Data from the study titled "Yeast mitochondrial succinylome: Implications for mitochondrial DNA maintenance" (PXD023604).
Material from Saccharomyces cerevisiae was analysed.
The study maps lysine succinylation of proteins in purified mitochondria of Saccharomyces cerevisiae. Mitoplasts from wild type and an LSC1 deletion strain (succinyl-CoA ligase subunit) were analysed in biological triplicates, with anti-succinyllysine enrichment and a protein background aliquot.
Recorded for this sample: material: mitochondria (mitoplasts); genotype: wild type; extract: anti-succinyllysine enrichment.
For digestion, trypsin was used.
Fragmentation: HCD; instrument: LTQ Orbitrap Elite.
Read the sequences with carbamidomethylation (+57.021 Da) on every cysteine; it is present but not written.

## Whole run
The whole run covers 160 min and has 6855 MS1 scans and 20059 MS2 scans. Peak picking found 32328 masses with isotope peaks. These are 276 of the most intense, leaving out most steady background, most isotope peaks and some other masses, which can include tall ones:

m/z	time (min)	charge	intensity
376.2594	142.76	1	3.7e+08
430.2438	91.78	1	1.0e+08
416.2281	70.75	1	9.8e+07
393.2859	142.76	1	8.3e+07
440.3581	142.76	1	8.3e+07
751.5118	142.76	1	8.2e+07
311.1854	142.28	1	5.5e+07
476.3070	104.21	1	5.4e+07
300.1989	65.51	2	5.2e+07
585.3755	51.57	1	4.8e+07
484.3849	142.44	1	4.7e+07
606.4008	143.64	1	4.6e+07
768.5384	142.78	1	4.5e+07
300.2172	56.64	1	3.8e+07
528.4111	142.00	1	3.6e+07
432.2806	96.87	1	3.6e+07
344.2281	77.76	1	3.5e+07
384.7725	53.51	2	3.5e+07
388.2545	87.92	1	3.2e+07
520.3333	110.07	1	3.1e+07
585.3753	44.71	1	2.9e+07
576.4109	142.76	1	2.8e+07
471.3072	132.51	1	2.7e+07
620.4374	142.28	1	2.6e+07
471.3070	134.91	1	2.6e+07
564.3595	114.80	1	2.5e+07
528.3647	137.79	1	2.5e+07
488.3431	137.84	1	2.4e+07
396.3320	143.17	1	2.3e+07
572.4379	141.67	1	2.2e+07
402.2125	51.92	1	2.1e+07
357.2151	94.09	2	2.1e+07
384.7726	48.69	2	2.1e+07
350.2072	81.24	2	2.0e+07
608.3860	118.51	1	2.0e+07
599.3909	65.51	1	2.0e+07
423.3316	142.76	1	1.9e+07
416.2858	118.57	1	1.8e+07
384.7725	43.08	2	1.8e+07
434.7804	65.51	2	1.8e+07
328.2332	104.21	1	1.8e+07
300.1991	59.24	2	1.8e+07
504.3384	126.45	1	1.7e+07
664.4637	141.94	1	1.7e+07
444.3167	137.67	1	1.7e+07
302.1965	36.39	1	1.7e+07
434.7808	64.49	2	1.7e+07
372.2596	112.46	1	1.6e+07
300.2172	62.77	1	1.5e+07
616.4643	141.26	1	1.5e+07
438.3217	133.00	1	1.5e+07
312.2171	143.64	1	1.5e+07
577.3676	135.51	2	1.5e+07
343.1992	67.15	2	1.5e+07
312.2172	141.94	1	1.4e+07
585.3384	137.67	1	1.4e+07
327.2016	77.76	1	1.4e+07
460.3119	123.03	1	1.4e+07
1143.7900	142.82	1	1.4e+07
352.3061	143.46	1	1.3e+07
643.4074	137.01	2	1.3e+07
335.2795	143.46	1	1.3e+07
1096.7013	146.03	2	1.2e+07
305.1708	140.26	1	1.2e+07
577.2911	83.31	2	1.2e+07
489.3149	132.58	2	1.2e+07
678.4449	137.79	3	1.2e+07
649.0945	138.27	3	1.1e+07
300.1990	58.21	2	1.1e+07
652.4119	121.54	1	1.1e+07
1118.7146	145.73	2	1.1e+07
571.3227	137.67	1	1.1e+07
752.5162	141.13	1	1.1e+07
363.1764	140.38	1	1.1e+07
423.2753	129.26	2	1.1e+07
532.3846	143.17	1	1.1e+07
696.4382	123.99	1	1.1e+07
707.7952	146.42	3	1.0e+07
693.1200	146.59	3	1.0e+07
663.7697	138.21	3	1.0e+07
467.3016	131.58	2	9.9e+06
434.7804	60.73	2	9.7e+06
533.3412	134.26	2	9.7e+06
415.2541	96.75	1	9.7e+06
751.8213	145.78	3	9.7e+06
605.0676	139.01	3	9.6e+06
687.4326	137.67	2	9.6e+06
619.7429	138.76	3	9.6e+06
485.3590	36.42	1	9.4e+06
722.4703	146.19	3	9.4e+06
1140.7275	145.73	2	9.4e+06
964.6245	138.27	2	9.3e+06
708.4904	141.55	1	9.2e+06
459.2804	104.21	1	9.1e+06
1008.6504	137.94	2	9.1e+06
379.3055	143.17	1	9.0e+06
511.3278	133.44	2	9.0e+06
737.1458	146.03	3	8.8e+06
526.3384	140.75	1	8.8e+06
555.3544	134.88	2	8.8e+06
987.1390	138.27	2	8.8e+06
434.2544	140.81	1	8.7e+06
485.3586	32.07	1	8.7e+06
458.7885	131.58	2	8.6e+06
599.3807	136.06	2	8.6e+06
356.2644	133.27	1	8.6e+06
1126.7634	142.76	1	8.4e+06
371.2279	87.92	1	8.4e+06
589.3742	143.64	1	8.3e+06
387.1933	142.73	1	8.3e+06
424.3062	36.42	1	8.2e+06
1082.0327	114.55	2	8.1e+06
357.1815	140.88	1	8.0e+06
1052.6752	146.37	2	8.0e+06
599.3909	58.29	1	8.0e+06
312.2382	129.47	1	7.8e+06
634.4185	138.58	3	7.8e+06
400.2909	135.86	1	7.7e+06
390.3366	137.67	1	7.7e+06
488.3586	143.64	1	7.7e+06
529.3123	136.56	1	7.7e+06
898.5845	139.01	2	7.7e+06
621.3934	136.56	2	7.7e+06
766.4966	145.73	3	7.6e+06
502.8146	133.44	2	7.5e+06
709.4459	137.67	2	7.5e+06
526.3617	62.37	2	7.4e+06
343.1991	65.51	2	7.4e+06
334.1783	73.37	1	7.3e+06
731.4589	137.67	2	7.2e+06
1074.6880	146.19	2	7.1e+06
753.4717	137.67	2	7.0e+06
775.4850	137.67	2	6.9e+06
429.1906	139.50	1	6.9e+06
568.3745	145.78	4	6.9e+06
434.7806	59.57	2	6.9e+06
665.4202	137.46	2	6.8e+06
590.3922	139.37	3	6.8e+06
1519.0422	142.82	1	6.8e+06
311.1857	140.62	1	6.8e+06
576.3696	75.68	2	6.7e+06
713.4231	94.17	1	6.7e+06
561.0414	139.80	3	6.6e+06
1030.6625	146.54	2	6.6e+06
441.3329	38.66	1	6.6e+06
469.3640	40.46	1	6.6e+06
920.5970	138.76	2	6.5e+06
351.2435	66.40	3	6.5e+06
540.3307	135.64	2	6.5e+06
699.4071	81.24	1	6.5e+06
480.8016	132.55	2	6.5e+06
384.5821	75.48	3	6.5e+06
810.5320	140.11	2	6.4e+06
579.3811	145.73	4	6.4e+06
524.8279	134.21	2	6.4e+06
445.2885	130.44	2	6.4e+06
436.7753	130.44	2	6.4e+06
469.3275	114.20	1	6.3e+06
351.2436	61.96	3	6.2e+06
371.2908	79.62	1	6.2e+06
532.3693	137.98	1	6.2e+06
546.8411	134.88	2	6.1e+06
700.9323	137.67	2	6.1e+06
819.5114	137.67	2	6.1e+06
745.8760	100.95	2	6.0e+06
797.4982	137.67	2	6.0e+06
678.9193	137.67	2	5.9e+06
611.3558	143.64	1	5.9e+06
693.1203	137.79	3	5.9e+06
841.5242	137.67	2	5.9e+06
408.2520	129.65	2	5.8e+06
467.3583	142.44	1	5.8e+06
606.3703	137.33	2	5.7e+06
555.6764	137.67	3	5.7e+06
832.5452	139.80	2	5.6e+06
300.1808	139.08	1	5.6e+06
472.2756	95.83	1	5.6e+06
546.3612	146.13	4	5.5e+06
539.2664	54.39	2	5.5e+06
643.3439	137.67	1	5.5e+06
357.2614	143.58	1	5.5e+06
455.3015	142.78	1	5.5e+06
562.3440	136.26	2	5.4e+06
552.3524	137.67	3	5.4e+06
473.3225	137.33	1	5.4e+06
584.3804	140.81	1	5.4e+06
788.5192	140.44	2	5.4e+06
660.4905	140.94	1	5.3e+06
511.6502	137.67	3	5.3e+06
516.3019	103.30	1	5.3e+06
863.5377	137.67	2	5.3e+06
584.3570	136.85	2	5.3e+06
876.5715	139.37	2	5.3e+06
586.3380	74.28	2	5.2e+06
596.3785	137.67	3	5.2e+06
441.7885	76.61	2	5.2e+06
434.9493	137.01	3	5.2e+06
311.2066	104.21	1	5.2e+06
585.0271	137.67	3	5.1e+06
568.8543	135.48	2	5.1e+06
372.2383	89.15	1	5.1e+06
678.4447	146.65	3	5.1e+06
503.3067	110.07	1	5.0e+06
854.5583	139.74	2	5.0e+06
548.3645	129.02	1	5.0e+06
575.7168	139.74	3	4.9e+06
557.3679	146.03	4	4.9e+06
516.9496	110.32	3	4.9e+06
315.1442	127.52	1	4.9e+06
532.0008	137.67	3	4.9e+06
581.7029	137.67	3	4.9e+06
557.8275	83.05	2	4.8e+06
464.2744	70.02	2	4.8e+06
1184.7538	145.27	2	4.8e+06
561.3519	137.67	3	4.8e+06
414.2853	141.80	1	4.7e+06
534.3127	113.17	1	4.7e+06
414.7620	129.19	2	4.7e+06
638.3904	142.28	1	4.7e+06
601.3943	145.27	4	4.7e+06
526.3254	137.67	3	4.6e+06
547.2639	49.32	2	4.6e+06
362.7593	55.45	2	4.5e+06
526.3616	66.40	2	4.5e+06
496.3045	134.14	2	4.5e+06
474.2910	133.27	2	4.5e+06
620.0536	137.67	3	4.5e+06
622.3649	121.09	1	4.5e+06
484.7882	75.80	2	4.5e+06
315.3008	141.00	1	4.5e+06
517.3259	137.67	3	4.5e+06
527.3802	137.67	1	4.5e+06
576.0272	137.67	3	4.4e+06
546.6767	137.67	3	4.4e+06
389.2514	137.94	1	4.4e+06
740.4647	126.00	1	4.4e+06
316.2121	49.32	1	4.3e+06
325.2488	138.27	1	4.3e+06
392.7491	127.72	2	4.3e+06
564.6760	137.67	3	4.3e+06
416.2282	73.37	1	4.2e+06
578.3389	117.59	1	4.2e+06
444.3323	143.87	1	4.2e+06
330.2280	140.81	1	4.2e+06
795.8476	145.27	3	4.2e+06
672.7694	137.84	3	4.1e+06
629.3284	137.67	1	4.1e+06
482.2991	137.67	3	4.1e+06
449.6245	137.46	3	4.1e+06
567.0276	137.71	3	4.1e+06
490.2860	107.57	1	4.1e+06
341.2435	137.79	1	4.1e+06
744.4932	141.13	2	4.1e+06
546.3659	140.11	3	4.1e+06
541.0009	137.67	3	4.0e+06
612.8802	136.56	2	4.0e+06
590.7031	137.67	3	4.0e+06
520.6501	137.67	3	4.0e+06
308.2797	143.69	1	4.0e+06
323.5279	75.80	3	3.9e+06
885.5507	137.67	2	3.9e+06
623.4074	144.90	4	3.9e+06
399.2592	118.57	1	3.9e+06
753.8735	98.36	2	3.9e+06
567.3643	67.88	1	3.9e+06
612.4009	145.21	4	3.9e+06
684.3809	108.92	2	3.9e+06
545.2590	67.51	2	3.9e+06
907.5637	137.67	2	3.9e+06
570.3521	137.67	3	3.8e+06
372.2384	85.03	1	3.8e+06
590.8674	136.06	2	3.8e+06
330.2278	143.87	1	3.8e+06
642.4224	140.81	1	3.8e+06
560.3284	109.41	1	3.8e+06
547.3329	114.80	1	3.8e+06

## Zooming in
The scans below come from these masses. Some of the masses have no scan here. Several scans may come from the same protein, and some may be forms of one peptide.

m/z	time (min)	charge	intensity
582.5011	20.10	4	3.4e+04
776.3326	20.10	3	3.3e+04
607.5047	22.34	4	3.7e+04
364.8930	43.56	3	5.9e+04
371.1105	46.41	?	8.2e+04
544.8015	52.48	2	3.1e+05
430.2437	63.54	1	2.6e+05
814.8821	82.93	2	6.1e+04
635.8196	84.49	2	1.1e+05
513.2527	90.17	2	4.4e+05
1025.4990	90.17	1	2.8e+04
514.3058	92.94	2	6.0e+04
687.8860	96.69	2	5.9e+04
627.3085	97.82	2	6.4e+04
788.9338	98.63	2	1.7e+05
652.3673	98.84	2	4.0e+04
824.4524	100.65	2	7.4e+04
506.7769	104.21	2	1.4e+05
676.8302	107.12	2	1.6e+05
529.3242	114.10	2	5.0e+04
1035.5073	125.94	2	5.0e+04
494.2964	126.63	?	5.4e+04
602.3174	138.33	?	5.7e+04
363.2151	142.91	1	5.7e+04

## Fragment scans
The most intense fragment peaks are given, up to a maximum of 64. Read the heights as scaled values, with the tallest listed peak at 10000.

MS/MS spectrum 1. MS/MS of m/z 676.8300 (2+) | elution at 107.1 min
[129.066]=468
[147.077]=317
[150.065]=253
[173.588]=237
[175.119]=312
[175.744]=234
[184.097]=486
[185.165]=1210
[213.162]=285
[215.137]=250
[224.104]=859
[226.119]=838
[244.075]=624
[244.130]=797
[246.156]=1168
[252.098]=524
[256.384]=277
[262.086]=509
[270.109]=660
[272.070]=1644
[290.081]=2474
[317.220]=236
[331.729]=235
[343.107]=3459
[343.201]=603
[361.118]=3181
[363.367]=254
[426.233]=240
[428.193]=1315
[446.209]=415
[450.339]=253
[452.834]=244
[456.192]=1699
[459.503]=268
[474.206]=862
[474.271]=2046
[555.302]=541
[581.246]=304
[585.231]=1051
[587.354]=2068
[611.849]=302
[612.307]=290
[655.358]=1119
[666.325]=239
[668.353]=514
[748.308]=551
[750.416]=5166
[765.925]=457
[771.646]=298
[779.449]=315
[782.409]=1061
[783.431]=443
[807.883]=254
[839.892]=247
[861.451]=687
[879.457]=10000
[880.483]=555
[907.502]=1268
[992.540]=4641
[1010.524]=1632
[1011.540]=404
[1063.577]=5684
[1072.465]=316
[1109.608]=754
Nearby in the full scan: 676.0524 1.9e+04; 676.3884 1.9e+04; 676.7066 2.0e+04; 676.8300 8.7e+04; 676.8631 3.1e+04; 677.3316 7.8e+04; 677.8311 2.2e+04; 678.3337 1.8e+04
Possible peptides: {"ECAIEYLK(succ)AR": "99%"}
From: Mitochondrial outer membrane protein OM14 (OM14, P38325)
Annotation:
175.119	y1
246.156	y2
262.086	a2
272.070	b2-H2O
290.081	b2
343.107	b3-H2O
361.118	b3
446.209	a4
456.192	b4-H2O
474.206	b4
474.271	y3
585.231	b5-H2O
587.354	y4
612.307	y9^2+
750.416	y5
861.451	y6-H2O
879.457	y6
992.540	y7
1063.577	y8

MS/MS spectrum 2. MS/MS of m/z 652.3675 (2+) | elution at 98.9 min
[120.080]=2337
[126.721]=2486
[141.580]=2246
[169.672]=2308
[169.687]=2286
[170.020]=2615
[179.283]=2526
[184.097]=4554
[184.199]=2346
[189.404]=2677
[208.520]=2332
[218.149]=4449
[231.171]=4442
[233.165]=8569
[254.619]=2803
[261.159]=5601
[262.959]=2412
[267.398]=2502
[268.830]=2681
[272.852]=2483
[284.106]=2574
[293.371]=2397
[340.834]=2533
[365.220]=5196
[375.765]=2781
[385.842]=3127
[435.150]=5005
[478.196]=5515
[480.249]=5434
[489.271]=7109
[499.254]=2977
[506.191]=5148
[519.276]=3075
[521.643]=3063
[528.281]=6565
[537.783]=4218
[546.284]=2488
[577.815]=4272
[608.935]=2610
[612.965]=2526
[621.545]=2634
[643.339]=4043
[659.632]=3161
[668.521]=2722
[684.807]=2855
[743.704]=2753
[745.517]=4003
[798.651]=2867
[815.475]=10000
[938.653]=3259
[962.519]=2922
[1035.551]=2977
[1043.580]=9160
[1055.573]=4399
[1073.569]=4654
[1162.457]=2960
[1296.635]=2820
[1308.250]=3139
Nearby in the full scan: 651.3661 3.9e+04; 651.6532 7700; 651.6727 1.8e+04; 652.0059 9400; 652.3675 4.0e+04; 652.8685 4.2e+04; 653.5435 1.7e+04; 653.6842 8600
Possible peptides: {"FLK(succ)GKPNSTVL": "30%"}
From: Mitochondrial outer membrane protein OM14 (OM14, P38325), if the peptide is right
Annotation:
120.080	imm(F)
231.171	y2
233.165	a2
261.159	b2
489.271	b3
499.254	internal PNSTV
528.281	b4-H2O
546.284	b4
577.815	b10-H2O^2+
815.475	y8
1043.580	y9
1055.573	b9-H2O
1073.569	b9

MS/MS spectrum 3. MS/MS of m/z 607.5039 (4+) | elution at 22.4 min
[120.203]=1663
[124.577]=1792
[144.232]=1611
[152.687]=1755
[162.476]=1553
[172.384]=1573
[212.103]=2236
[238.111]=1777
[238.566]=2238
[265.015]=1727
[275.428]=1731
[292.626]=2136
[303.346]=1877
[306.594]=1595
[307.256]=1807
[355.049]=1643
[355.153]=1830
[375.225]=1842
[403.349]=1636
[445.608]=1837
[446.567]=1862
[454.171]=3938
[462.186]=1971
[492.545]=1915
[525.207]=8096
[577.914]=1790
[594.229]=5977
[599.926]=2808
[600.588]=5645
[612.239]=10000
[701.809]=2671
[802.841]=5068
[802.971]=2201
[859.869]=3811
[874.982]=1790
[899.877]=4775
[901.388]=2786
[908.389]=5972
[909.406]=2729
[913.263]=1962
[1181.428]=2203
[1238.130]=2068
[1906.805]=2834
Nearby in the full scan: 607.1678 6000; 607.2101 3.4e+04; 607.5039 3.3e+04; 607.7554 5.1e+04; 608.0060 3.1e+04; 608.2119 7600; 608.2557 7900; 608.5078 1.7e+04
Possible peptides: {"HDSNASPNSDSEDGHHHNNKK(succ)": "65%", "HDSNASPNSDSEDGHHHNNK(succ)K": "25%"}
The peaks do not settle the modification site.
From: Mitochondrial outer membrane protein OM14 (OM14, P38325)
Annotation (first sequence):
212.103	internal PN
355.153	b7^2+
375.225	y2
454.171	b4
525.207	b5
594.229	b6-H2O
612.239	b6
701.809	y11^2+
802.841	y13^2+
859.869	y14^2+
899.877	y15-NH3^2+
908.389	y15^2+

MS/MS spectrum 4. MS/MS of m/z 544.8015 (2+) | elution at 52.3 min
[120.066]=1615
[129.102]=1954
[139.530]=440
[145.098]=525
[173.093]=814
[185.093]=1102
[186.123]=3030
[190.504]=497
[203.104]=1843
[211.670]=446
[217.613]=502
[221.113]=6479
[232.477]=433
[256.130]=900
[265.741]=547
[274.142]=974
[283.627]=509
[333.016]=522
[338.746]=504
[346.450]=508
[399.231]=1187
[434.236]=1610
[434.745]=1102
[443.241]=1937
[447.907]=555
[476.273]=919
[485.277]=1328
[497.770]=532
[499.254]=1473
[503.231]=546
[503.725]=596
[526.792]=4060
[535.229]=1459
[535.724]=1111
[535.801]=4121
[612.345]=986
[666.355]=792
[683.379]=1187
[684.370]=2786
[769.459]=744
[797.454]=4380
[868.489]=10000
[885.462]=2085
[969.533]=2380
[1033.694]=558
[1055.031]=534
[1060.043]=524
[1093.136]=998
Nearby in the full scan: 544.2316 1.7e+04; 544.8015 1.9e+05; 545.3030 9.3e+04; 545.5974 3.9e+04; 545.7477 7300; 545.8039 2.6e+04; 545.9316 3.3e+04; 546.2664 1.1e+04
Possible peptides: {"GKPNSTVLATT": "99%"}
From: Mitochondrial outer membrane protein OM14 (OM14, P38325)
Annotation:
120.066	y1
145.098	internal AT-CO
173.093	internal AT
186.123	b2
203.104	y2-H2O
221.113	y2
274.142	y3-H2O
399.231	b8^2+
434.745	b9^2+
476.273	b10-H2O^2+
485.277	b10^2+
499.254	internal PNSTV
535.801	prec-H2O^2+
666.355	b7-H2O
684.370	b7
769.459	a8
797.454	b8
868.489	b9
885.462	y9-H2O
969.533	b10

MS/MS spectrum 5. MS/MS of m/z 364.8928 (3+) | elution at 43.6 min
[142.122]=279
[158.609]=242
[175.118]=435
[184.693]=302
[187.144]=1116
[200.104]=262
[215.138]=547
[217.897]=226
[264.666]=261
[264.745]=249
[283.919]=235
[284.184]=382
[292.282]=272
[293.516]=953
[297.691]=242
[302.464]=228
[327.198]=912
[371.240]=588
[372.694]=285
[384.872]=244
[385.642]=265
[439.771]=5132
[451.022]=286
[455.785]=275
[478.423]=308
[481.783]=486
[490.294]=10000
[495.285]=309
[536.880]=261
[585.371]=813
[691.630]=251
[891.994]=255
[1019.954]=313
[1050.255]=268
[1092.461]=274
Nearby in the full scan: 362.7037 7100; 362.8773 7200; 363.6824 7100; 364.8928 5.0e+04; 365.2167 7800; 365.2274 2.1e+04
Possible peptides: {"ITHRPISIR": "99%"}
From: Altered inheritance of mitochondria protein 39, mitochondrial (AIM39, Q08223)
Annotation:
175.118	y1
187.144	a2
215.138	b2
284.184	y5-H2O^2+
293.516	y7^3+
327.198	y8^3+
371.240	y6^2+
439.771	y7^2+
481.783	y8-NH3^2+
490.294	y8^2+
585.371	y5

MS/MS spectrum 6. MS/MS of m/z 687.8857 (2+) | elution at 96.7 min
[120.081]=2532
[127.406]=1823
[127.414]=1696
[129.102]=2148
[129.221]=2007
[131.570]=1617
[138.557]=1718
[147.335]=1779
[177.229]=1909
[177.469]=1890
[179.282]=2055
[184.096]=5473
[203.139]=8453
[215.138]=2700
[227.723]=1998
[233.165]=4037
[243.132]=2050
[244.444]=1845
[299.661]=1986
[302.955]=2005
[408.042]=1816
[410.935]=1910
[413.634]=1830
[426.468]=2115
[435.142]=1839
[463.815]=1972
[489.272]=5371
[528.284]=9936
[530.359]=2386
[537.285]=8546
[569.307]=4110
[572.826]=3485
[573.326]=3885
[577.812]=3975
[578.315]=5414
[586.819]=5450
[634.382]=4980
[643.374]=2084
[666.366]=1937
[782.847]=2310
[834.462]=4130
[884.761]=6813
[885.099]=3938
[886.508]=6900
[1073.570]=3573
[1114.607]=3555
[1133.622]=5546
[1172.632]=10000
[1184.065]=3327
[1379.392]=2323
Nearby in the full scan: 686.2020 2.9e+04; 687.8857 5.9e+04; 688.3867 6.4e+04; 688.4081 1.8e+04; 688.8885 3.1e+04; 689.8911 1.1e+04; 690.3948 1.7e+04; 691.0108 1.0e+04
Possible peptides: {"FLK(succ)GKPNSTVLA": "40%"}
From: Mitochondrial outer membrane protein OM14 (OM14, P38325), if the peptide is right
Annotation:
120.081	imm(F)
203.139	y2
233.165	a2
489.272	b3
528.284	b4-H2O
537.285	b9^2+
577.812	b10-H2O^2+
578.315	b10-H2O^2+ isotope
586.819	b10^2+
886.508	y9
1073.570	b9
1114.607	y10
1172.632	b10

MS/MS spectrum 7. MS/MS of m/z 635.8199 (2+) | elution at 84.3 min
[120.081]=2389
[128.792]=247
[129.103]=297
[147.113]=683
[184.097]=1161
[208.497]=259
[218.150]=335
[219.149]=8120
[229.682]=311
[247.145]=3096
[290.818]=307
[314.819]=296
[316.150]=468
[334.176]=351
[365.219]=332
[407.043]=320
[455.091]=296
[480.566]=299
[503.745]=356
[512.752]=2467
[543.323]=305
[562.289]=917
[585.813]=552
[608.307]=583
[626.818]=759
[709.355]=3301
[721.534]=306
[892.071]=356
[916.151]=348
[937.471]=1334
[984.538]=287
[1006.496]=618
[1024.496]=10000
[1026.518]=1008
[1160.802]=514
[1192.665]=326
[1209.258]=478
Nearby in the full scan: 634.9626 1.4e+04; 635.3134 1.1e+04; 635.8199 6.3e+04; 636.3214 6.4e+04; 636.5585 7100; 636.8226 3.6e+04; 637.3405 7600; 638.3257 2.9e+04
Possible peptides: {"FVSK(succ)TQDFAK": "90%"}
From: Mitochondrial outer membrane protein OM14 (OM14, P38325)
Annotation:
120.081	imm(F)
129.103	y1-H2O
147.113	y1
218.150	y2
219.149	a2
247.145	b2
316.150	internal SK(succ)
334.176	b3
365.219	y3
503.745	y8-H2O^2+
512.752	y8^2+
562.289	b4
608.307	y5
626.818	prec-H2O^2+
709.355	y6
937.471	y7
1006.496	y8-H2O
1024.496	y8

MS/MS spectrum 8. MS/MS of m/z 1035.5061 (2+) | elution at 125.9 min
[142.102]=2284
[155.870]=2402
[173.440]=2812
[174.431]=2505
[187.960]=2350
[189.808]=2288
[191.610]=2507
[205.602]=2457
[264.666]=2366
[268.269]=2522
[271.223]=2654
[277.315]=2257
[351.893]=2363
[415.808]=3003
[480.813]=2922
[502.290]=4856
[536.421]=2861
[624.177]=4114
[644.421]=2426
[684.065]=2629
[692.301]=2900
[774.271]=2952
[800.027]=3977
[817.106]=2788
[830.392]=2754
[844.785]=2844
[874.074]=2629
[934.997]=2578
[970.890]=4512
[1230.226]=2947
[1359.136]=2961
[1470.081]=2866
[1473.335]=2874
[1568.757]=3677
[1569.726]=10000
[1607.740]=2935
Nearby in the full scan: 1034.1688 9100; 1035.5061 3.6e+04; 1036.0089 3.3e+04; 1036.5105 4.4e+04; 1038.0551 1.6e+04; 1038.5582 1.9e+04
Possible peptides: not identified

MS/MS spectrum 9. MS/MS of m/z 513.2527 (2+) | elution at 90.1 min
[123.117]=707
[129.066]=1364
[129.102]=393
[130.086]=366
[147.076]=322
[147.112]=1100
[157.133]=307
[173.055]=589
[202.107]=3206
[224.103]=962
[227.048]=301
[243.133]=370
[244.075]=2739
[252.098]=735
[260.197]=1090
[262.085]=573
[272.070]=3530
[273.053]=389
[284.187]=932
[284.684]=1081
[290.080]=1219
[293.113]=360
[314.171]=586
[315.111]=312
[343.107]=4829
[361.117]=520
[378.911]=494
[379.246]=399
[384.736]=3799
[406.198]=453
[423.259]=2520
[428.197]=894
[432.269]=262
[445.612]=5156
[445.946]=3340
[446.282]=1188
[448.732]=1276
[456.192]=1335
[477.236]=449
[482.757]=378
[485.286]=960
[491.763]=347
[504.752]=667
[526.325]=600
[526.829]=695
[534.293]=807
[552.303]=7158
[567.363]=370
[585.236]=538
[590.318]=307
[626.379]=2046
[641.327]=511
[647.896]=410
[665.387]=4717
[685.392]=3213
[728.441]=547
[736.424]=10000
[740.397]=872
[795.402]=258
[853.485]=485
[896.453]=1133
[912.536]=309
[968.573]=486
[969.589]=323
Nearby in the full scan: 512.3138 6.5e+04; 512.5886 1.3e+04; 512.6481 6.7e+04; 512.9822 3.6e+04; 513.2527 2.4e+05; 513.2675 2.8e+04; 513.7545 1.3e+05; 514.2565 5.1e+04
Compared with scan 1, this peptide measures about 327.15 Da lighter. Recurring here: scan 1's b2 and b3. Moved by the same mass: that scan's y3 to 147.112 (y1 here), y4 to 260.197 (y2 here), y5 to 423.259 (y3 here), y6 to 552.303 (y4 here), y7 to 665.387 (y5 here).
Possible peptides: {"ECAIEYLK": "99%"}
From: Mitochondrial outer membrane protein OM14 (OM14, P38325)
Annotation:
129.102	y1-H2O
130.086	y1-NH3
147.112	y1
243.133	internal IE
260.197	y2
262.085	a2
272.070	b2-H2O
290.080	b2
293.113	internal EY
314.171	internal AIE
343.107	b3-H2O
361.117	b3
406.198	internal IEY
423.259	y3
448.732	y7^2+
456.192	b4-H2O
477.236	internal AIEY
534.293	y4-H2O
552.303	y4
585.236	b5-H2O
665.387	y5
736.424	y6
896.453	y7

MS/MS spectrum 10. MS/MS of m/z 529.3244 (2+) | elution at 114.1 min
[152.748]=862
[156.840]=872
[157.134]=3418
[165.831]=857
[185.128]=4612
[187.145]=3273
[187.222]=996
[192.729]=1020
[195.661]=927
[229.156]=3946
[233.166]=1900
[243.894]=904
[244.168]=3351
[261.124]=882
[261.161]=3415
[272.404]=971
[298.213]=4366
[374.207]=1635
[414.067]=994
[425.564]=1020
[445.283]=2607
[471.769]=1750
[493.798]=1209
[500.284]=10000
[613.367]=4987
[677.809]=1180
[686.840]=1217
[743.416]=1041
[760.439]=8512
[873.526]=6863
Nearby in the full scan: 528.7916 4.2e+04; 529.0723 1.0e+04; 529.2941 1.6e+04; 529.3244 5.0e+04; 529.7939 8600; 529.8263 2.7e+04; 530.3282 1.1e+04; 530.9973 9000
Possible peptides: {"AILFIPK(succ)R": "99%"}
From: ATP-dependent molecular chaperone HSC82 (HSC82, P15108) (or a close relative)
Annotation:
157.134	a2
185.128	b2
233.166	internal LF-CO
261.161	internal LF
298.213	b3
445.283	b4
493.798	y7^2+
500.284	y3
613.367	y4
743.416	y5-NH3
760.439	y5
873.526	y6

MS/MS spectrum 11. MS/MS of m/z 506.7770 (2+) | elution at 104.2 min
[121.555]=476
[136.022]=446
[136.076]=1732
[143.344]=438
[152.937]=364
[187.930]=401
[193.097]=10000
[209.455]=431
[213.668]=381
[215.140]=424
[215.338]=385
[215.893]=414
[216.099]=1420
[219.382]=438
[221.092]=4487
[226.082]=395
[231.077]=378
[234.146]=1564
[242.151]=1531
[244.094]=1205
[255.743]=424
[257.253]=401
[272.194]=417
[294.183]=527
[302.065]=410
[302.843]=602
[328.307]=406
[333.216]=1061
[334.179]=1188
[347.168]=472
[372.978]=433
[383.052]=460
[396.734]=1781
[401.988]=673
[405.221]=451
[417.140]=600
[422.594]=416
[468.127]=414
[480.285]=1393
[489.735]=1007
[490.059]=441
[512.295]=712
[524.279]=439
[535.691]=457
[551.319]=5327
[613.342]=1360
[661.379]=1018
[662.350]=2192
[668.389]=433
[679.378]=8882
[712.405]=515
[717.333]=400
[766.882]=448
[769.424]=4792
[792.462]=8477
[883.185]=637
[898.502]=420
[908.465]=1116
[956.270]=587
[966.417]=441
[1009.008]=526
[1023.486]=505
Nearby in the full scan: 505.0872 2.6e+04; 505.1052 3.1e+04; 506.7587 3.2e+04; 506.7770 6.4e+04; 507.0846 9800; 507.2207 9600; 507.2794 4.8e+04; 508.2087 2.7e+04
Possible peptides: {"GYLQAFVSK": "99%"}
From: Mitochondrial outer membrane protein OM14 (OM14, P38325)
Annotation:
136.076	imm(Y)
193.097	a2
221.092	b2
234.146	y2
242.151	internal LQ
333.216	y3
334.179	b3
396.734	y7^2+
480.285	y4
551.319	y5
662.350	y6-NH3
679.378	y6
792.462	y7

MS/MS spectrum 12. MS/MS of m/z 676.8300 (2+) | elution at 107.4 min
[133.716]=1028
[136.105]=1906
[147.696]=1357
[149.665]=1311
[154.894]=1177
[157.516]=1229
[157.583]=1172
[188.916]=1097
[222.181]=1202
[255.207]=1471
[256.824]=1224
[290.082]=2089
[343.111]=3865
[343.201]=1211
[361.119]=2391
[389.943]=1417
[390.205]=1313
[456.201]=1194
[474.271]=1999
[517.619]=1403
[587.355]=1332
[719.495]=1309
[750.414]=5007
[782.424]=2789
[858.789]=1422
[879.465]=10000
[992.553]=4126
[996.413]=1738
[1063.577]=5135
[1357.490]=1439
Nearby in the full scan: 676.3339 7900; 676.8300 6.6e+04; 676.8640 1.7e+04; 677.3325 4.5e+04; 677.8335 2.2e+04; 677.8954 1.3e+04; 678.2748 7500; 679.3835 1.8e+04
Same precursor as scan 1 and at about the same time. Recurring here: scan 1's b2, b3, y3, y4, y5, y6, y7 and y8.
Possible peptides: {"ECAIEYLK(succ)AR": "99%"}
From: Mitochondrial outer membrane protein OM14 (OM14, P38325)
Annotation:
290.082	b2
343.111	b3-H2O
361.119	b3
456.201	b4-H2O
474.271	y3
587.355	y4
750.414	y5
879.465	y6
992.553	y7
1063.577	y8

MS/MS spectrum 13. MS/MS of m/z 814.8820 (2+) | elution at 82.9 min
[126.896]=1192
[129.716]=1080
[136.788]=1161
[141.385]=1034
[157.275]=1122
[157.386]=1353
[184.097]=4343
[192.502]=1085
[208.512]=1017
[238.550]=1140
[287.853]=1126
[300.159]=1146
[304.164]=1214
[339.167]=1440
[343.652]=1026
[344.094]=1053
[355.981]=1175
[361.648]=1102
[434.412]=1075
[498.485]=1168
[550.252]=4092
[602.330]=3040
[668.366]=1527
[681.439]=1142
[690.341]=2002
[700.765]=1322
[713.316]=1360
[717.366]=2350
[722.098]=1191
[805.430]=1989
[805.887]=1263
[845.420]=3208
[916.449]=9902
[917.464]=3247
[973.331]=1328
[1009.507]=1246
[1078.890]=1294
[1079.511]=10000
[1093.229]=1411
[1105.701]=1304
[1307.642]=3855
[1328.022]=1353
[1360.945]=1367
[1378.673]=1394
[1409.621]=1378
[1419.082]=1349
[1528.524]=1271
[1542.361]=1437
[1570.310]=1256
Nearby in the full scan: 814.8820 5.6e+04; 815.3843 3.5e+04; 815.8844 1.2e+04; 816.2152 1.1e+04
Possible peptides: {"YSAK(succ)YAQDGAGIER": "99%"}
From: Large ribosomal subunit protein uL3 (RPL3, P14126)
Annotation:
300.159	internal AK(succ)
304.164	y2
550.252	b4
602.330	y6
713.316	b5
717.366	y7
805.887	prec-H2O^2+
845.420	y8
916.449	y9
1079.511	y10
1307.642	y11
1378.673	y12

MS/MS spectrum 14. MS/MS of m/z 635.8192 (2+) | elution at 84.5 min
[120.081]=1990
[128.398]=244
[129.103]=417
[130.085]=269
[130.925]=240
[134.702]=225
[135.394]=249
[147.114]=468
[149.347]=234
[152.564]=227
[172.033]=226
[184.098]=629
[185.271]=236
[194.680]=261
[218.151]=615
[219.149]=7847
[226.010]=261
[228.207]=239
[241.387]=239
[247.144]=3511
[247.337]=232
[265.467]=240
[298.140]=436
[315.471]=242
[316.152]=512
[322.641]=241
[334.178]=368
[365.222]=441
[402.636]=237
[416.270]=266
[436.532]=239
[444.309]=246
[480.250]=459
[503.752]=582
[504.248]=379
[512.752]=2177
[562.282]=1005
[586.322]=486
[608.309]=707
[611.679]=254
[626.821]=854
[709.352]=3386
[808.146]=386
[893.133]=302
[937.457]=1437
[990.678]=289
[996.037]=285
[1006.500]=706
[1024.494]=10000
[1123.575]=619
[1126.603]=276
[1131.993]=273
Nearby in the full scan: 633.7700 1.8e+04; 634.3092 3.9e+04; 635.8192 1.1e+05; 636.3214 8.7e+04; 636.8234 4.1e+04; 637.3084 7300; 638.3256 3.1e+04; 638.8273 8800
The same precursor as scan 7 and at about the same time. Shared peaks include that scan's y1, y2, y3, y5, y6, y7, y8 and y8^2+.
Possible peptides: {"FVSK(succ)TQDFAK": "90%"}
From: Mitochondrial outer membrane protein OM14 (OM14, P38325)
Annotation:
120.081	imm(F)
129.103	y1-H2O
130.085	y1-NH3
147.114	y1
218.151	y2
219.149	a2
247.144	b2
298.140	internal SK(succ)-H2O
316.152	internal SK(succ)
334.178	b3
365.222	y3
480.250	y4
503.752	y8-H2O^2+
504.248	y8-NH3^2+
512.752	y8^2+
562.282	b4
608.309	y5
626.821	prec-H2O^2+
709.352	y6
937.457	y7
1006.500	y8-H2O
1024.494	y8
1123.575	y9

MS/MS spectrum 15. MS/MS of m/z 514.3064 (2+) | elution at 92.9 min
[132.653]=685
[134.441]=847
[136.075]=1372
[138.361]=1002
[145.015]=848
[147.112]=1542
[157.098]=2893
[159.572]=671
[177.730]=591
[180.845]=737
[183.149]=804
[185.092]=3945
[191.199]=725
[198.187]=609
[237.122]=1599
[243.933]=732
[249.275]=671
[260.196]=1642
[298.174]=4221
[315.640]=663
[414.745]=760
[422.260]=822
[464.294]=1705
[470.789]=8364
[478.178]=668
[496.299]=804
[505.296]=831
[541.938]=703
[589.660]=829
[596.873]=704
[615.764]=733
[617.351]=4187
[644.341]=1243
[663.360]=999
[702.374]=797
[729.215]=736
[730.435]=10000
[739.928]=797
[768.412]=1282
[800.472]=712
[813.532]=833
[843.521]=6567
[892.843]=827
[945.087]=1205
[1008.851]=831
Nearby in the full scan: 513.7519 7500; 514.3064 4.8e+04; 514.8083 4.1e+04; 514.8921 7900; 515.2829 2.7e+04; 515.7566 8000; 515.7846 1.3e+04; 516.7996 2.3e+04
Possible peptides: {"SPIIK(succ)ELK": "99%"}
From: ATP-dependent molecular chaperone HSC82 (HSC82, P15108) (or a close relative)
Annotation:
147.112	y1
157.098	a2
185.092	b2
260.196	y2
298.174	b3
422.260	y6^2+
470.789	y7^2+
505.296	prec-H2O^2+
617.351	y4
730.435	y5
768.412	b6
843.521	y6

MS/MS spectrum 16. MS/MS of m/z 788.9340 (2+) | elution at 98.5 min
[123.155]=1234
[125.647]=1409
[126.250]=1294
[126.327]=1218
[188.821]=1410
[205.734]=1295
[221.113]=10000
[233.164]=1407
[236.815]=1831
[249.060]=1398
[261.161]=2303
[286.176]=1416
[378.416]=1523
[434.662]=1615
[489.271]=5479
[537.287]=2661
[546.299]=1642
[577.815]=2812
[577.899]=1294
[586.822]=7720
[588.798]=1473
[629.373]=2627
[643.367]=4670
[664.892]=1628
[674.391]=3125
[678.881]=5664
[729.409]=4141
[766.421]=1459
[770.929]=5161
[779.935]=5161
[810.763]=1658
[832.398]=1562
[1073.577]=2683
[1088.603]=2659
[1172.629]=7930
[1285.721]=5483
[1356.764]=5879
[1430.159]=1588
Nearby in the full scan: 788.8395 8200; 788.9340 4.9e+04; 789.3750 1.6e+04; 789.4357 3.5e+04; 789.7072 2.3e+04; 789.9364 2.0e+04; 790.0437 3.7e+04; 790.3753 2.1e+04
Against scan 4, the neutral mass is about 488.26 Da heavier. Recurring here: that scan's y2. Shifted by that mass, divided by the ion's charge: scan 4's b2 to 674.391 (b5 here), b7 to 1172.629 (b10 here), b8 to 1285.721 (b11 here), b8^2+ to 643.367 (b11^2+ here), b9 to 1356.764 (b12 here).
Possible peptides: {"FLK(succ)GKPNSTVLATT": "90%"}
From: Mitochondrial outer membrane protein OM14 (OM14, P38325)
Annotation:
221.113	y2
233.164	a2
261.161	b2
286.176	internal LAT
489.271	b3
537.287	b9^2+
546.299	b4
577.815	b10-H2O^2+
586.822	b10^2+
643.367	b11^2+
674.391	b5
678.881	b12^2+
729.409	b13^2+
779.935	prec-H2O^2+
1073.577	b9
1088.603	y11
1172.629	b10
1285.721	b11
1356.764	b12

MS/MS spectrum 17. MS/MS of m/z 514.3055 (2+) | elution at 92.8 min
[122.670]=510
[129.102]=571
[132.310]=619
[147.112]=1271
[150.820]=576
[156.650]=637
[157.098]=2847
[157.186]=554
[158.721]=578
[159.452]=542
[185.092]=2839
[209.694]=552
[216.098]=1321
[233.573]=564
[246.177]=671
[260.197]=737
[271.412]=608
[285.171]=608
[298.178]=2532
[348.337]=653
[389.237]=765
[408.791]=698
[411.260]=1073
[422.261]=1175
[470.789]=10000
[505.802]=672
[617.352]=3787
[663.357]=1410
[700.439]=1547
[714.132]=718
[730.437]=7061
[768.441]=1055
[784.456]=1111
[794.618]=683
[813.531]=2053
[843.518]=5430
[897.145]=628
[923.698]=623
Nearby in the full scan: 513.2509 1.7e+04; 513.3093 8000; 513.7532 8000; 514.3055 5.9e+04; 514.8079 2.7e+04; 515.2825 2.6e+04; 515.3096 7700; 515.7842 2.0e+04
The same precursor as scan 15 and at about the same time. The peaks in common include scan 15's b3, y1, y2, y4, y5, y6, y6^2+ and y7^2+.
Possible peptides: {"SPIIK(succ)ELK": "99%"}
From: ATP-dependent molecular chaperone HSC82 (HSC82, P15108) (or a close relative)
Annotation:
129.102	y1-H2O
147.112	y1
157.098	a2
185.092	b2
260.197	y2
298.178	b3
389.237	y3
411.260	b4
422.261	y6^2+
470.789	y7^2+
617.352	y4
730.437	y5
843.518	y6

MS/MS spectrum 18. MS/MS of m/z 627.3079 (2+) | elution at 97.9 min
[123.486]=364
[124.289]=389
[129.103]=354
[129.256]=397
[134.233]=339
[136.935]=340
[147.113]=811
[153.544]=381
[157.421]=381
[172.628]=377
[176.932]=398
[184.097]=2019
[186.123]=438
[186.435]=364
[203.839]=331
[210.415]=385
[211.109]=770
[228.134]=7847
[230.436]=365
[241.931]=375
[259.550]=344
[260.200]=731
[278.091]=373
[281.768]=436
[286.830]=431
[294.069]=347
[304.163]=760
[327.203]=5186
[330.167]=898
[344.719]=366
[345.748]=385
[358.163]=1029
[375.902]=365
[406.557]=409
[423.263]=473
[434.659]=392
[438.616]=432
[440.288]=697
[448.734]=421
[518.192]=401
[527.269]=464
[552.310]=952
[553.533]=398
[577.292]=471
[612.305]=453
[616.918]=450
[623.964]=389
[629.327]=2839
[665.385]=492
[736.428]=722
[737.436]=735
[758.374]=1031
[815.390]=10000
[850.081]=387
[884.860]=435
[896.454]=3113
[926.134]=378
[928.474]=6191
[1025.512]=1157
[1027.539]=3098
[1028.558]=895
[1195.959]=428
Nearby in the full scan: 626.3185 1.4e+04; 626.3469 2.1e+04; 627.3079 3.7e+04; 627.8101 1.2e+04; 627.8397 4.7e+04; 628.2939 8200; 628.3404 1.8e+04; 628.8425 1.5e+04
Relative to scan 9, this peptide measures about 228.11 Da heavier. The peaks in common include scan 9's y1, y2, y3, y4, y5, y6, y7 and y7^2+. Moved by the same mass: scan 9's b2 to 518.192 (b3 here).
Possible peptides: {"K(succ)ECAIEYLK": "99%"}
From: Mitochondrial outer membrane protein OM14 (OM14, P38325)
Annotation:
129.103	y1-H2O
147.113	y1
260.200	y2
330.167	a2
358.163	b2
423.263	y3
448.734	y7^2+
518.192	b3
552.310	y4
665.385	y5
736.428	y6
896.454	y7
1025.512	y8

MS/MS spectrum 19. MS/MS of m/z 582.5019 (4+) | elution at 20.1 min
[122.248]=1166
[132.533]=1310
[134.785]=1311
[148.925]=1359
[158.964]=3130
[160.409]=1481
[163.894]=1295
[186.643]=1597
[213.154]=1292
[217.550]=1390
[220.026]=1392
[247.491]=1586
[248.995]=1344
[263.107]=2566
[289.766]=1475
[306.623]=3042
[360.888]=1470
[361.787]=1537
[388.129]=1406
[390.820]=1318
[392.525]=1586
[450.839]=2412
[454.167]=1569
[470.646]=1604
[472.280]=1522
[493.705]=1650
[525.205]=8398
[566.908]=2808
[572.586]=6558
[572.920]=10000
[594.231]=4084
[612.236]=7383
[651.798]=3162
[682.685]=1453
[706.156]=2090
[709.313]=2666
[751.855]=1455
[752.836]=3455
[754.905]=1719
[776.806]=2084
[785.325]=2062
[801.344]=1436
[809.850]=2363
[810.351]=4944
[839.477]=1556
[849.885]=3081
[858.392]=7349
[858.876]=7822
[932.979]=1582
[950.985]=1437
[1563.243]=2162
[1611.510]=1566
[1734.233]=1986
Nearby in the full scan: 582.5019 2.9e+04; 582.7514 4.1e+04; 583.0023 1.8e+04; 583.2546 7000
Possible peptides: {"HDSNASPNSDSEDGHHHNNKK": "90%"}
From: Mitochondrial outer membrane protein OM14 (OM14, P38325)
Annotation:
263.107	b5^2+
306.623	b6^2+
454.167	b4
525.205	b5
572.586	y15^3+
572.920	y15^3+ isotope
594.231	b6-H2O
612.236	b6
651.798	y11^2+
709.313	y12^2+
752.836	y13^2+
801.344	y14-NH3^2+
809.850	y14^2+

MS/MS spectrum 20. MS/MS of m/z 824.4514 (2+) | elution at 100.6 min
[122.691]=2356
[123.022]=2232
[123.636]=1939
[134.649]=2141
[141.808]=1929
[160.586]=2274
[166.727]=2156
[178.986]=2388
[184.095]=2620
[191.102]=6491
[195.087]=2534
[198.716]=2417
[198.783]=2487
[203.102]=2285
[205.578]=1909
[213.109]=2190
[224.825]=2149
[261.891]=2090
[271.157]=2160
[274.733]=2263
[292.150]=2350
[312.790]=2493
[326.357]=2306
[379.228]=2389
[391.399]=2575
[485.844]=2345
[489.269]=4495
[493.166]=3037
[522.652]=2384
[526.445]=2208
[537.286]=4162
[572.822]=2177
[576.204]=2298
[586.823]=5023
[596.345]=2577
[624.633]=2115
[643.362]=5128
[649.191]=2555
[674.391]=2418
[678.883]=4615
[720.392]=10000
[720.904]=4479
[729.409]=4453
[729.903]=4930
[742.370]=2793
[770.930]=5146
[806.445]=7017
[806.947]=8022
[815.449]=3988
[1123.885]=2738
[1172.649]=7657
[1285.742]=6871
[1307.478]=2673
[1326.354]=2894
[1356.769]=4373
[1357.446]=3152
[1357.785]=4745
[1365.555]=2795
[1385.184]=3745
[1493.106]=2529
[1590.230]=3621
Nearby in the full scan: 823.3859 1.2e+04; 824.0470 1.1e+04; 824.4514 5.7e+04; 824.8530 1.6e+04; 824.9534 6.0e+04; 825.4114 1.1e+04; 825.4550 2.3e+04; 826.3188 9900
Relative to scan 16, the neutral mass is about 71.03 Da heavier. The peaks in common include that scan's b5, b9^2+, b10, b10^2+, b11^2+, b12, b12^2+ and b13^2+. Shifted by that mass: scan 16's y2 to 292.150 (y3 here).
Possible peptides: {"FLK(succ)GKPNSTVLATTA": "70%", "FLKGK(succ)PNSTVLATTA": "20%"}
The peaks do not settle the modification site.
From: Mitochondrial outer membrane protein OM14 (OM14, P38325)
Annotation (first sequence):
191.102	y2
292.150	y3
489.269	b3
537.286	b9^2+
586.823	b10^2+
643.362	b11^2+
674.391	b5
678.883	b12^2+
720.392	b13-H2O^2+
720.904	b13-NH3^2+
729.409	b13^2+
770.930	b14-H2O^2+
815.449	prec-H2O^2+
1172.649	b10
1356.769	b12

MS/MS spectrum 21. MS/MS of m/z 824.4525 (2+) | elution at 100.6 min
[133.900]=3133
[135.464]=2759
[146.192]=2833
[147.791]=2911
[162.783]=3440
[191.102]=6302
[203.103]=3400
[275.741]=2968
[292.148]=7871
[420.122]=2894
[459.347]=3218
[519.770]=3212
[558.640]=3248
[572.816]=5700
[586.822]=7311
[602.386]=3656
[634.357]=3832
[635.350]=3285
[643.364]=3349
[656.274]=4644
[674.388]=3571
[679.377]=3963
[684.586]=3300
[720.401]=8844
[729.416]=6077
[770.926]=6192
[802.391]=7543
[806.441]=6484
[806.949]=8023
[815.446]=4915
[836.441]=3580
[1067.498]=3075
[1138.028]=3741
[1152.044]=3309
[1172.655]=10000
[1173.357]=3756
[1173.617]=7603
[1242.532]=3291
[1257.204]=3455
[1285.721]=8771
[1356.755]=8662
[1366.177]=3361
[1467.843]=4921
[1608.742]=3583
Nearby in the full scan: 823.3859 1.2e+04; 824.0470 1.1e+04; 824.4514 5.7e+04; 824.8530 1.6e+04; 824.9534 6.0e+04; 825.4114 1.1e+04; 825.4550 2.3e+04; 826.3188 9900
Possible peptides: {"FLKGK(succ)PNSTVLATTA": "35%"}
From: Mitochondrial outer membrane protein OM14 (OM14, P38325), if the peptide is right
Annotation:
191.102	y2
292.148	y3
586.822	b10^2+
634.357	b11-H2O^2+
643.364	b11^2+
674.388	b5
720.401	b13-H2O^2+
770.926	b14-H2O^2+
815.446	prec-H2O^2+
1285.721	b11
1356.755	b12

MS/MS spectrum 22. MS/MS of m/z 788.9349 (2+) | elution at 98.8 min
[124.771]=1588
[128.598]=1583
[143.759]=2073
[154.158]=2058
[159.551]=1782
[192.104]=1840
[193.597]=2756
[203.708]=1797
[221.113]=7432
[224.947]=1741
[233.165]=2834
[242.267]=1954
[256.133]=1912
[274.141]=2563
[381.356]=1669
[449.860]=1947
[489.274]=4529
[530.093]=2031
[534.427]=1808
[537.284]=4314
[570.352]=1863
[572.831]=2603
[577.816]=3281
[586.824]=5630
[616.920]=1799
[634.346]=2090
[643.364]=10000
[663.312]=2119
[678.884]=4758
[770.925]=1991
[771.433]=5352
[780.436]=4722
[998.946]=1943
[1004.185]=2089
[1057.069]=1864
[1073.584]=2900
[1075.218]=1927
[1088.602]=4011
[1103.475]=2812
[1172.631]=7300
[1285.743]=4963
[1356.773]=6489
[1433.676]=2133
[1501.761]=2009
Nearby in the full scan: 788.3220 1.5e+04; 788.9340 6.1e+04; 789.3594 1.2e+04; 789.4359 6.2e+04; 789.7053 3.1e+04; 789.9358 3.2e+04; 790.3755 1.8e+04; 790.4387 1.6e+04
Possible peptides: {"FLK(succ)GKPNSTVLATT": "40%"}
From: Mitochondrial outer membrane protein OM14 (OM14, P38325), if the peptide is right
Annotation:
221.113	y2
233.165	a2
274.141	y3-H2O
489.274	b3
537.284	b9^2+
577.816	b10-H2O^2+
586.824	b10^2+
634.346	b11-H2O^2+
643.364	b11^2+
678.884	b12^2+
771.433	b6
780.436	prec-NH3^2+
1073.584	b9
1088.602	y11
1172.631	b10
1285.743	b11
1356.773	b12

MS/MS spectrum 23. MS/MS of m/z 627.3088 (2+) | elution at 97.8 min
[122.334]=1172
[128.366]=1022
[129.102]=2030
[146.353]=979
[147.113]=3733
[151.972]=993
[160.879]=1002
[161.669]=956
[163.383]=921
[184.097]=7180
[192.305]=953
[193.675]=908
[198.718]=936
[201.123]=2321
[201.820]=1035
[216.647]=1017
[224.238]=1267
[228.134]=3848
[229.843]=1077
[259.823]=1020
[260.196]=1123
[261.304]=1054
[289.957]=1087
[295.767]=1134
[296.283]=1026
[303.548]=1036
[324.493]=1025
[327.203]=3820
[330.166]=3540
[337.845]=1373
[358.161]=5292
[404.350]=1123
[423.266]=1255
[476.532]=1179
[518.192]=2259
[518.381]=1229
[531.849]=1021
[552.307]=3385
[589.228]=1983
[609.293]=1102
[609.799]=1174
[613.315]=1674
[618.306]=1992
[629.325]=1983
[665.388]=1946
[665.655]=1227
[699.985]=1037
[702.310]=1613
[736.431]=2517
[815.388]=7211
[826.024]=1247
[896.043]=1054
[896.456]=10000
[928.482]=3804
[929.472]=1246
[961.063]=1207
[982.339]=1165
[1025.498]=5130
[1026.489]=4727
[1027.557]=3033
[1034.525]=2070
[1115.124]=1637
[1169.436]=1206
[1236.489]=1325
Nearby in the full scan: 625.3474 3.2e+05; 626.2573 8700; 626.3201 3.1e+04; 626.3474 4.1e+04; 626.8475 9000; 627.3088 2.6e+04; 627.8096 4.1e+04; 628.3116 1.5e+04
Same precursor as scan 18 and at about the same time. Shared peaks include that scan's y1, y2, y3, y4, y5, y6, y7 and y8.
Possible peptides: {"K(succ)ECAIEYLK": "99%"}
From: Mitochondrial outer membrane protein OM14 (OM14, P38325)
Annotation:
129.102	y1-H2O
147.113	y1
201.123	a1
260.196	y2
330.166	a2
358.161	b2
423.266	y3
518.192	b3
552.307	y4
589.228	b4
618.306	prec-H2O^2+
665.388	y5
702.310	b5
736.431	y6
896.456	y7
1025.498	y8

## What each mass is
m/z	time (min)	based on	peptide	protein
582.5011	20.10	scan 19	HDSNASPNSDSEDGHHHNNKK	OM14
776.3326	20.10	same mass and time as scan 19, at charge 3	HDSNASPNSDSEDGHHHNNKK	OM14
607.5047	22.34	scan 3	HDSNASPNSDSEDGHHHNNKK(succ) (site uncertain)	OM14
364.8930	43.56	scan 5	ITHRPISIR	AIM39
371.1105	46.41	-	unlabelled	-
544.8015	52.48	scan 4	GKPNSTVLATT	OM14
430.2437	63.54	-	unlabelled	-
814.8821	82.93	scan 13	YSAK(succ)YAQDGAGIER	RPL3
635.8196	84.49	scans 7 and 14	FVSK(succ)TQDFAK	OM14
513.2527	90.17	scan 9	ECAIEYLK	OM14
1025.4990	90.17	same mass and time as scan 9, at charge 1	ECAIEYLK	OM14
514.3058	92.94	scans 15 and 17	SPIIK(succ)ELK	HSC82 (or a close relative)
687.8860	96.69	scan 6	FLK(succ)GKPNSTVLA (only a guess)	OM14, if the peptide is right
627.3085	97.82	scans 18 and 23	K(succ)ECAIEYLK	OM14
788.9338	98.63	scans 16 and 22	FLK(succ)GKPNSTVLATT	OM14
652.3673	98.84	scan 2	FLK(succ)GKPNSTVL (only a guess)	OM14, if the peptide is right
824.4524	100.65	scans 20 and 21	FLK(succ)GKPNSTVLATTA (site uncertain)	OM14
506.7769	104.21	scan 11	GYLQAFVSK	OM14
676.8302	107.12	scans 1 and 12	ECAIEYLK(succ)AR	OM14
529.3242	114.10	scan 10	AILFIPK(succ)R	HSC82 (or a close relative)
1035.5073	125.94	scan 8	unlabelled	-
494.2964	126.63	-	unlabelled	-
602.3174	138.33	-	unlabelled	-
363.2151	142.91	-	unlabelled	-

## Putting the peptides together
- Scans 1, 3, 4, 7, 9, 11, 12, 14, 16, 18, 19, 20 and 23: 9 peptides of Mitochondrial outer membrane protein OM14 (OM14, P38325). These scans cover residues 7-37, 47-61 and 97-111 of its 134 residues. Scans 2, 6, 21 and 22 may belong here too.
- Scans 10, 15 and 17: 2 peptides of ATP-dependent molecular chaperone HSC82 (HSC82, P15108). These scans cover residues 315-322 and 615-622 of its 705 residues. Each could also come from a close relative.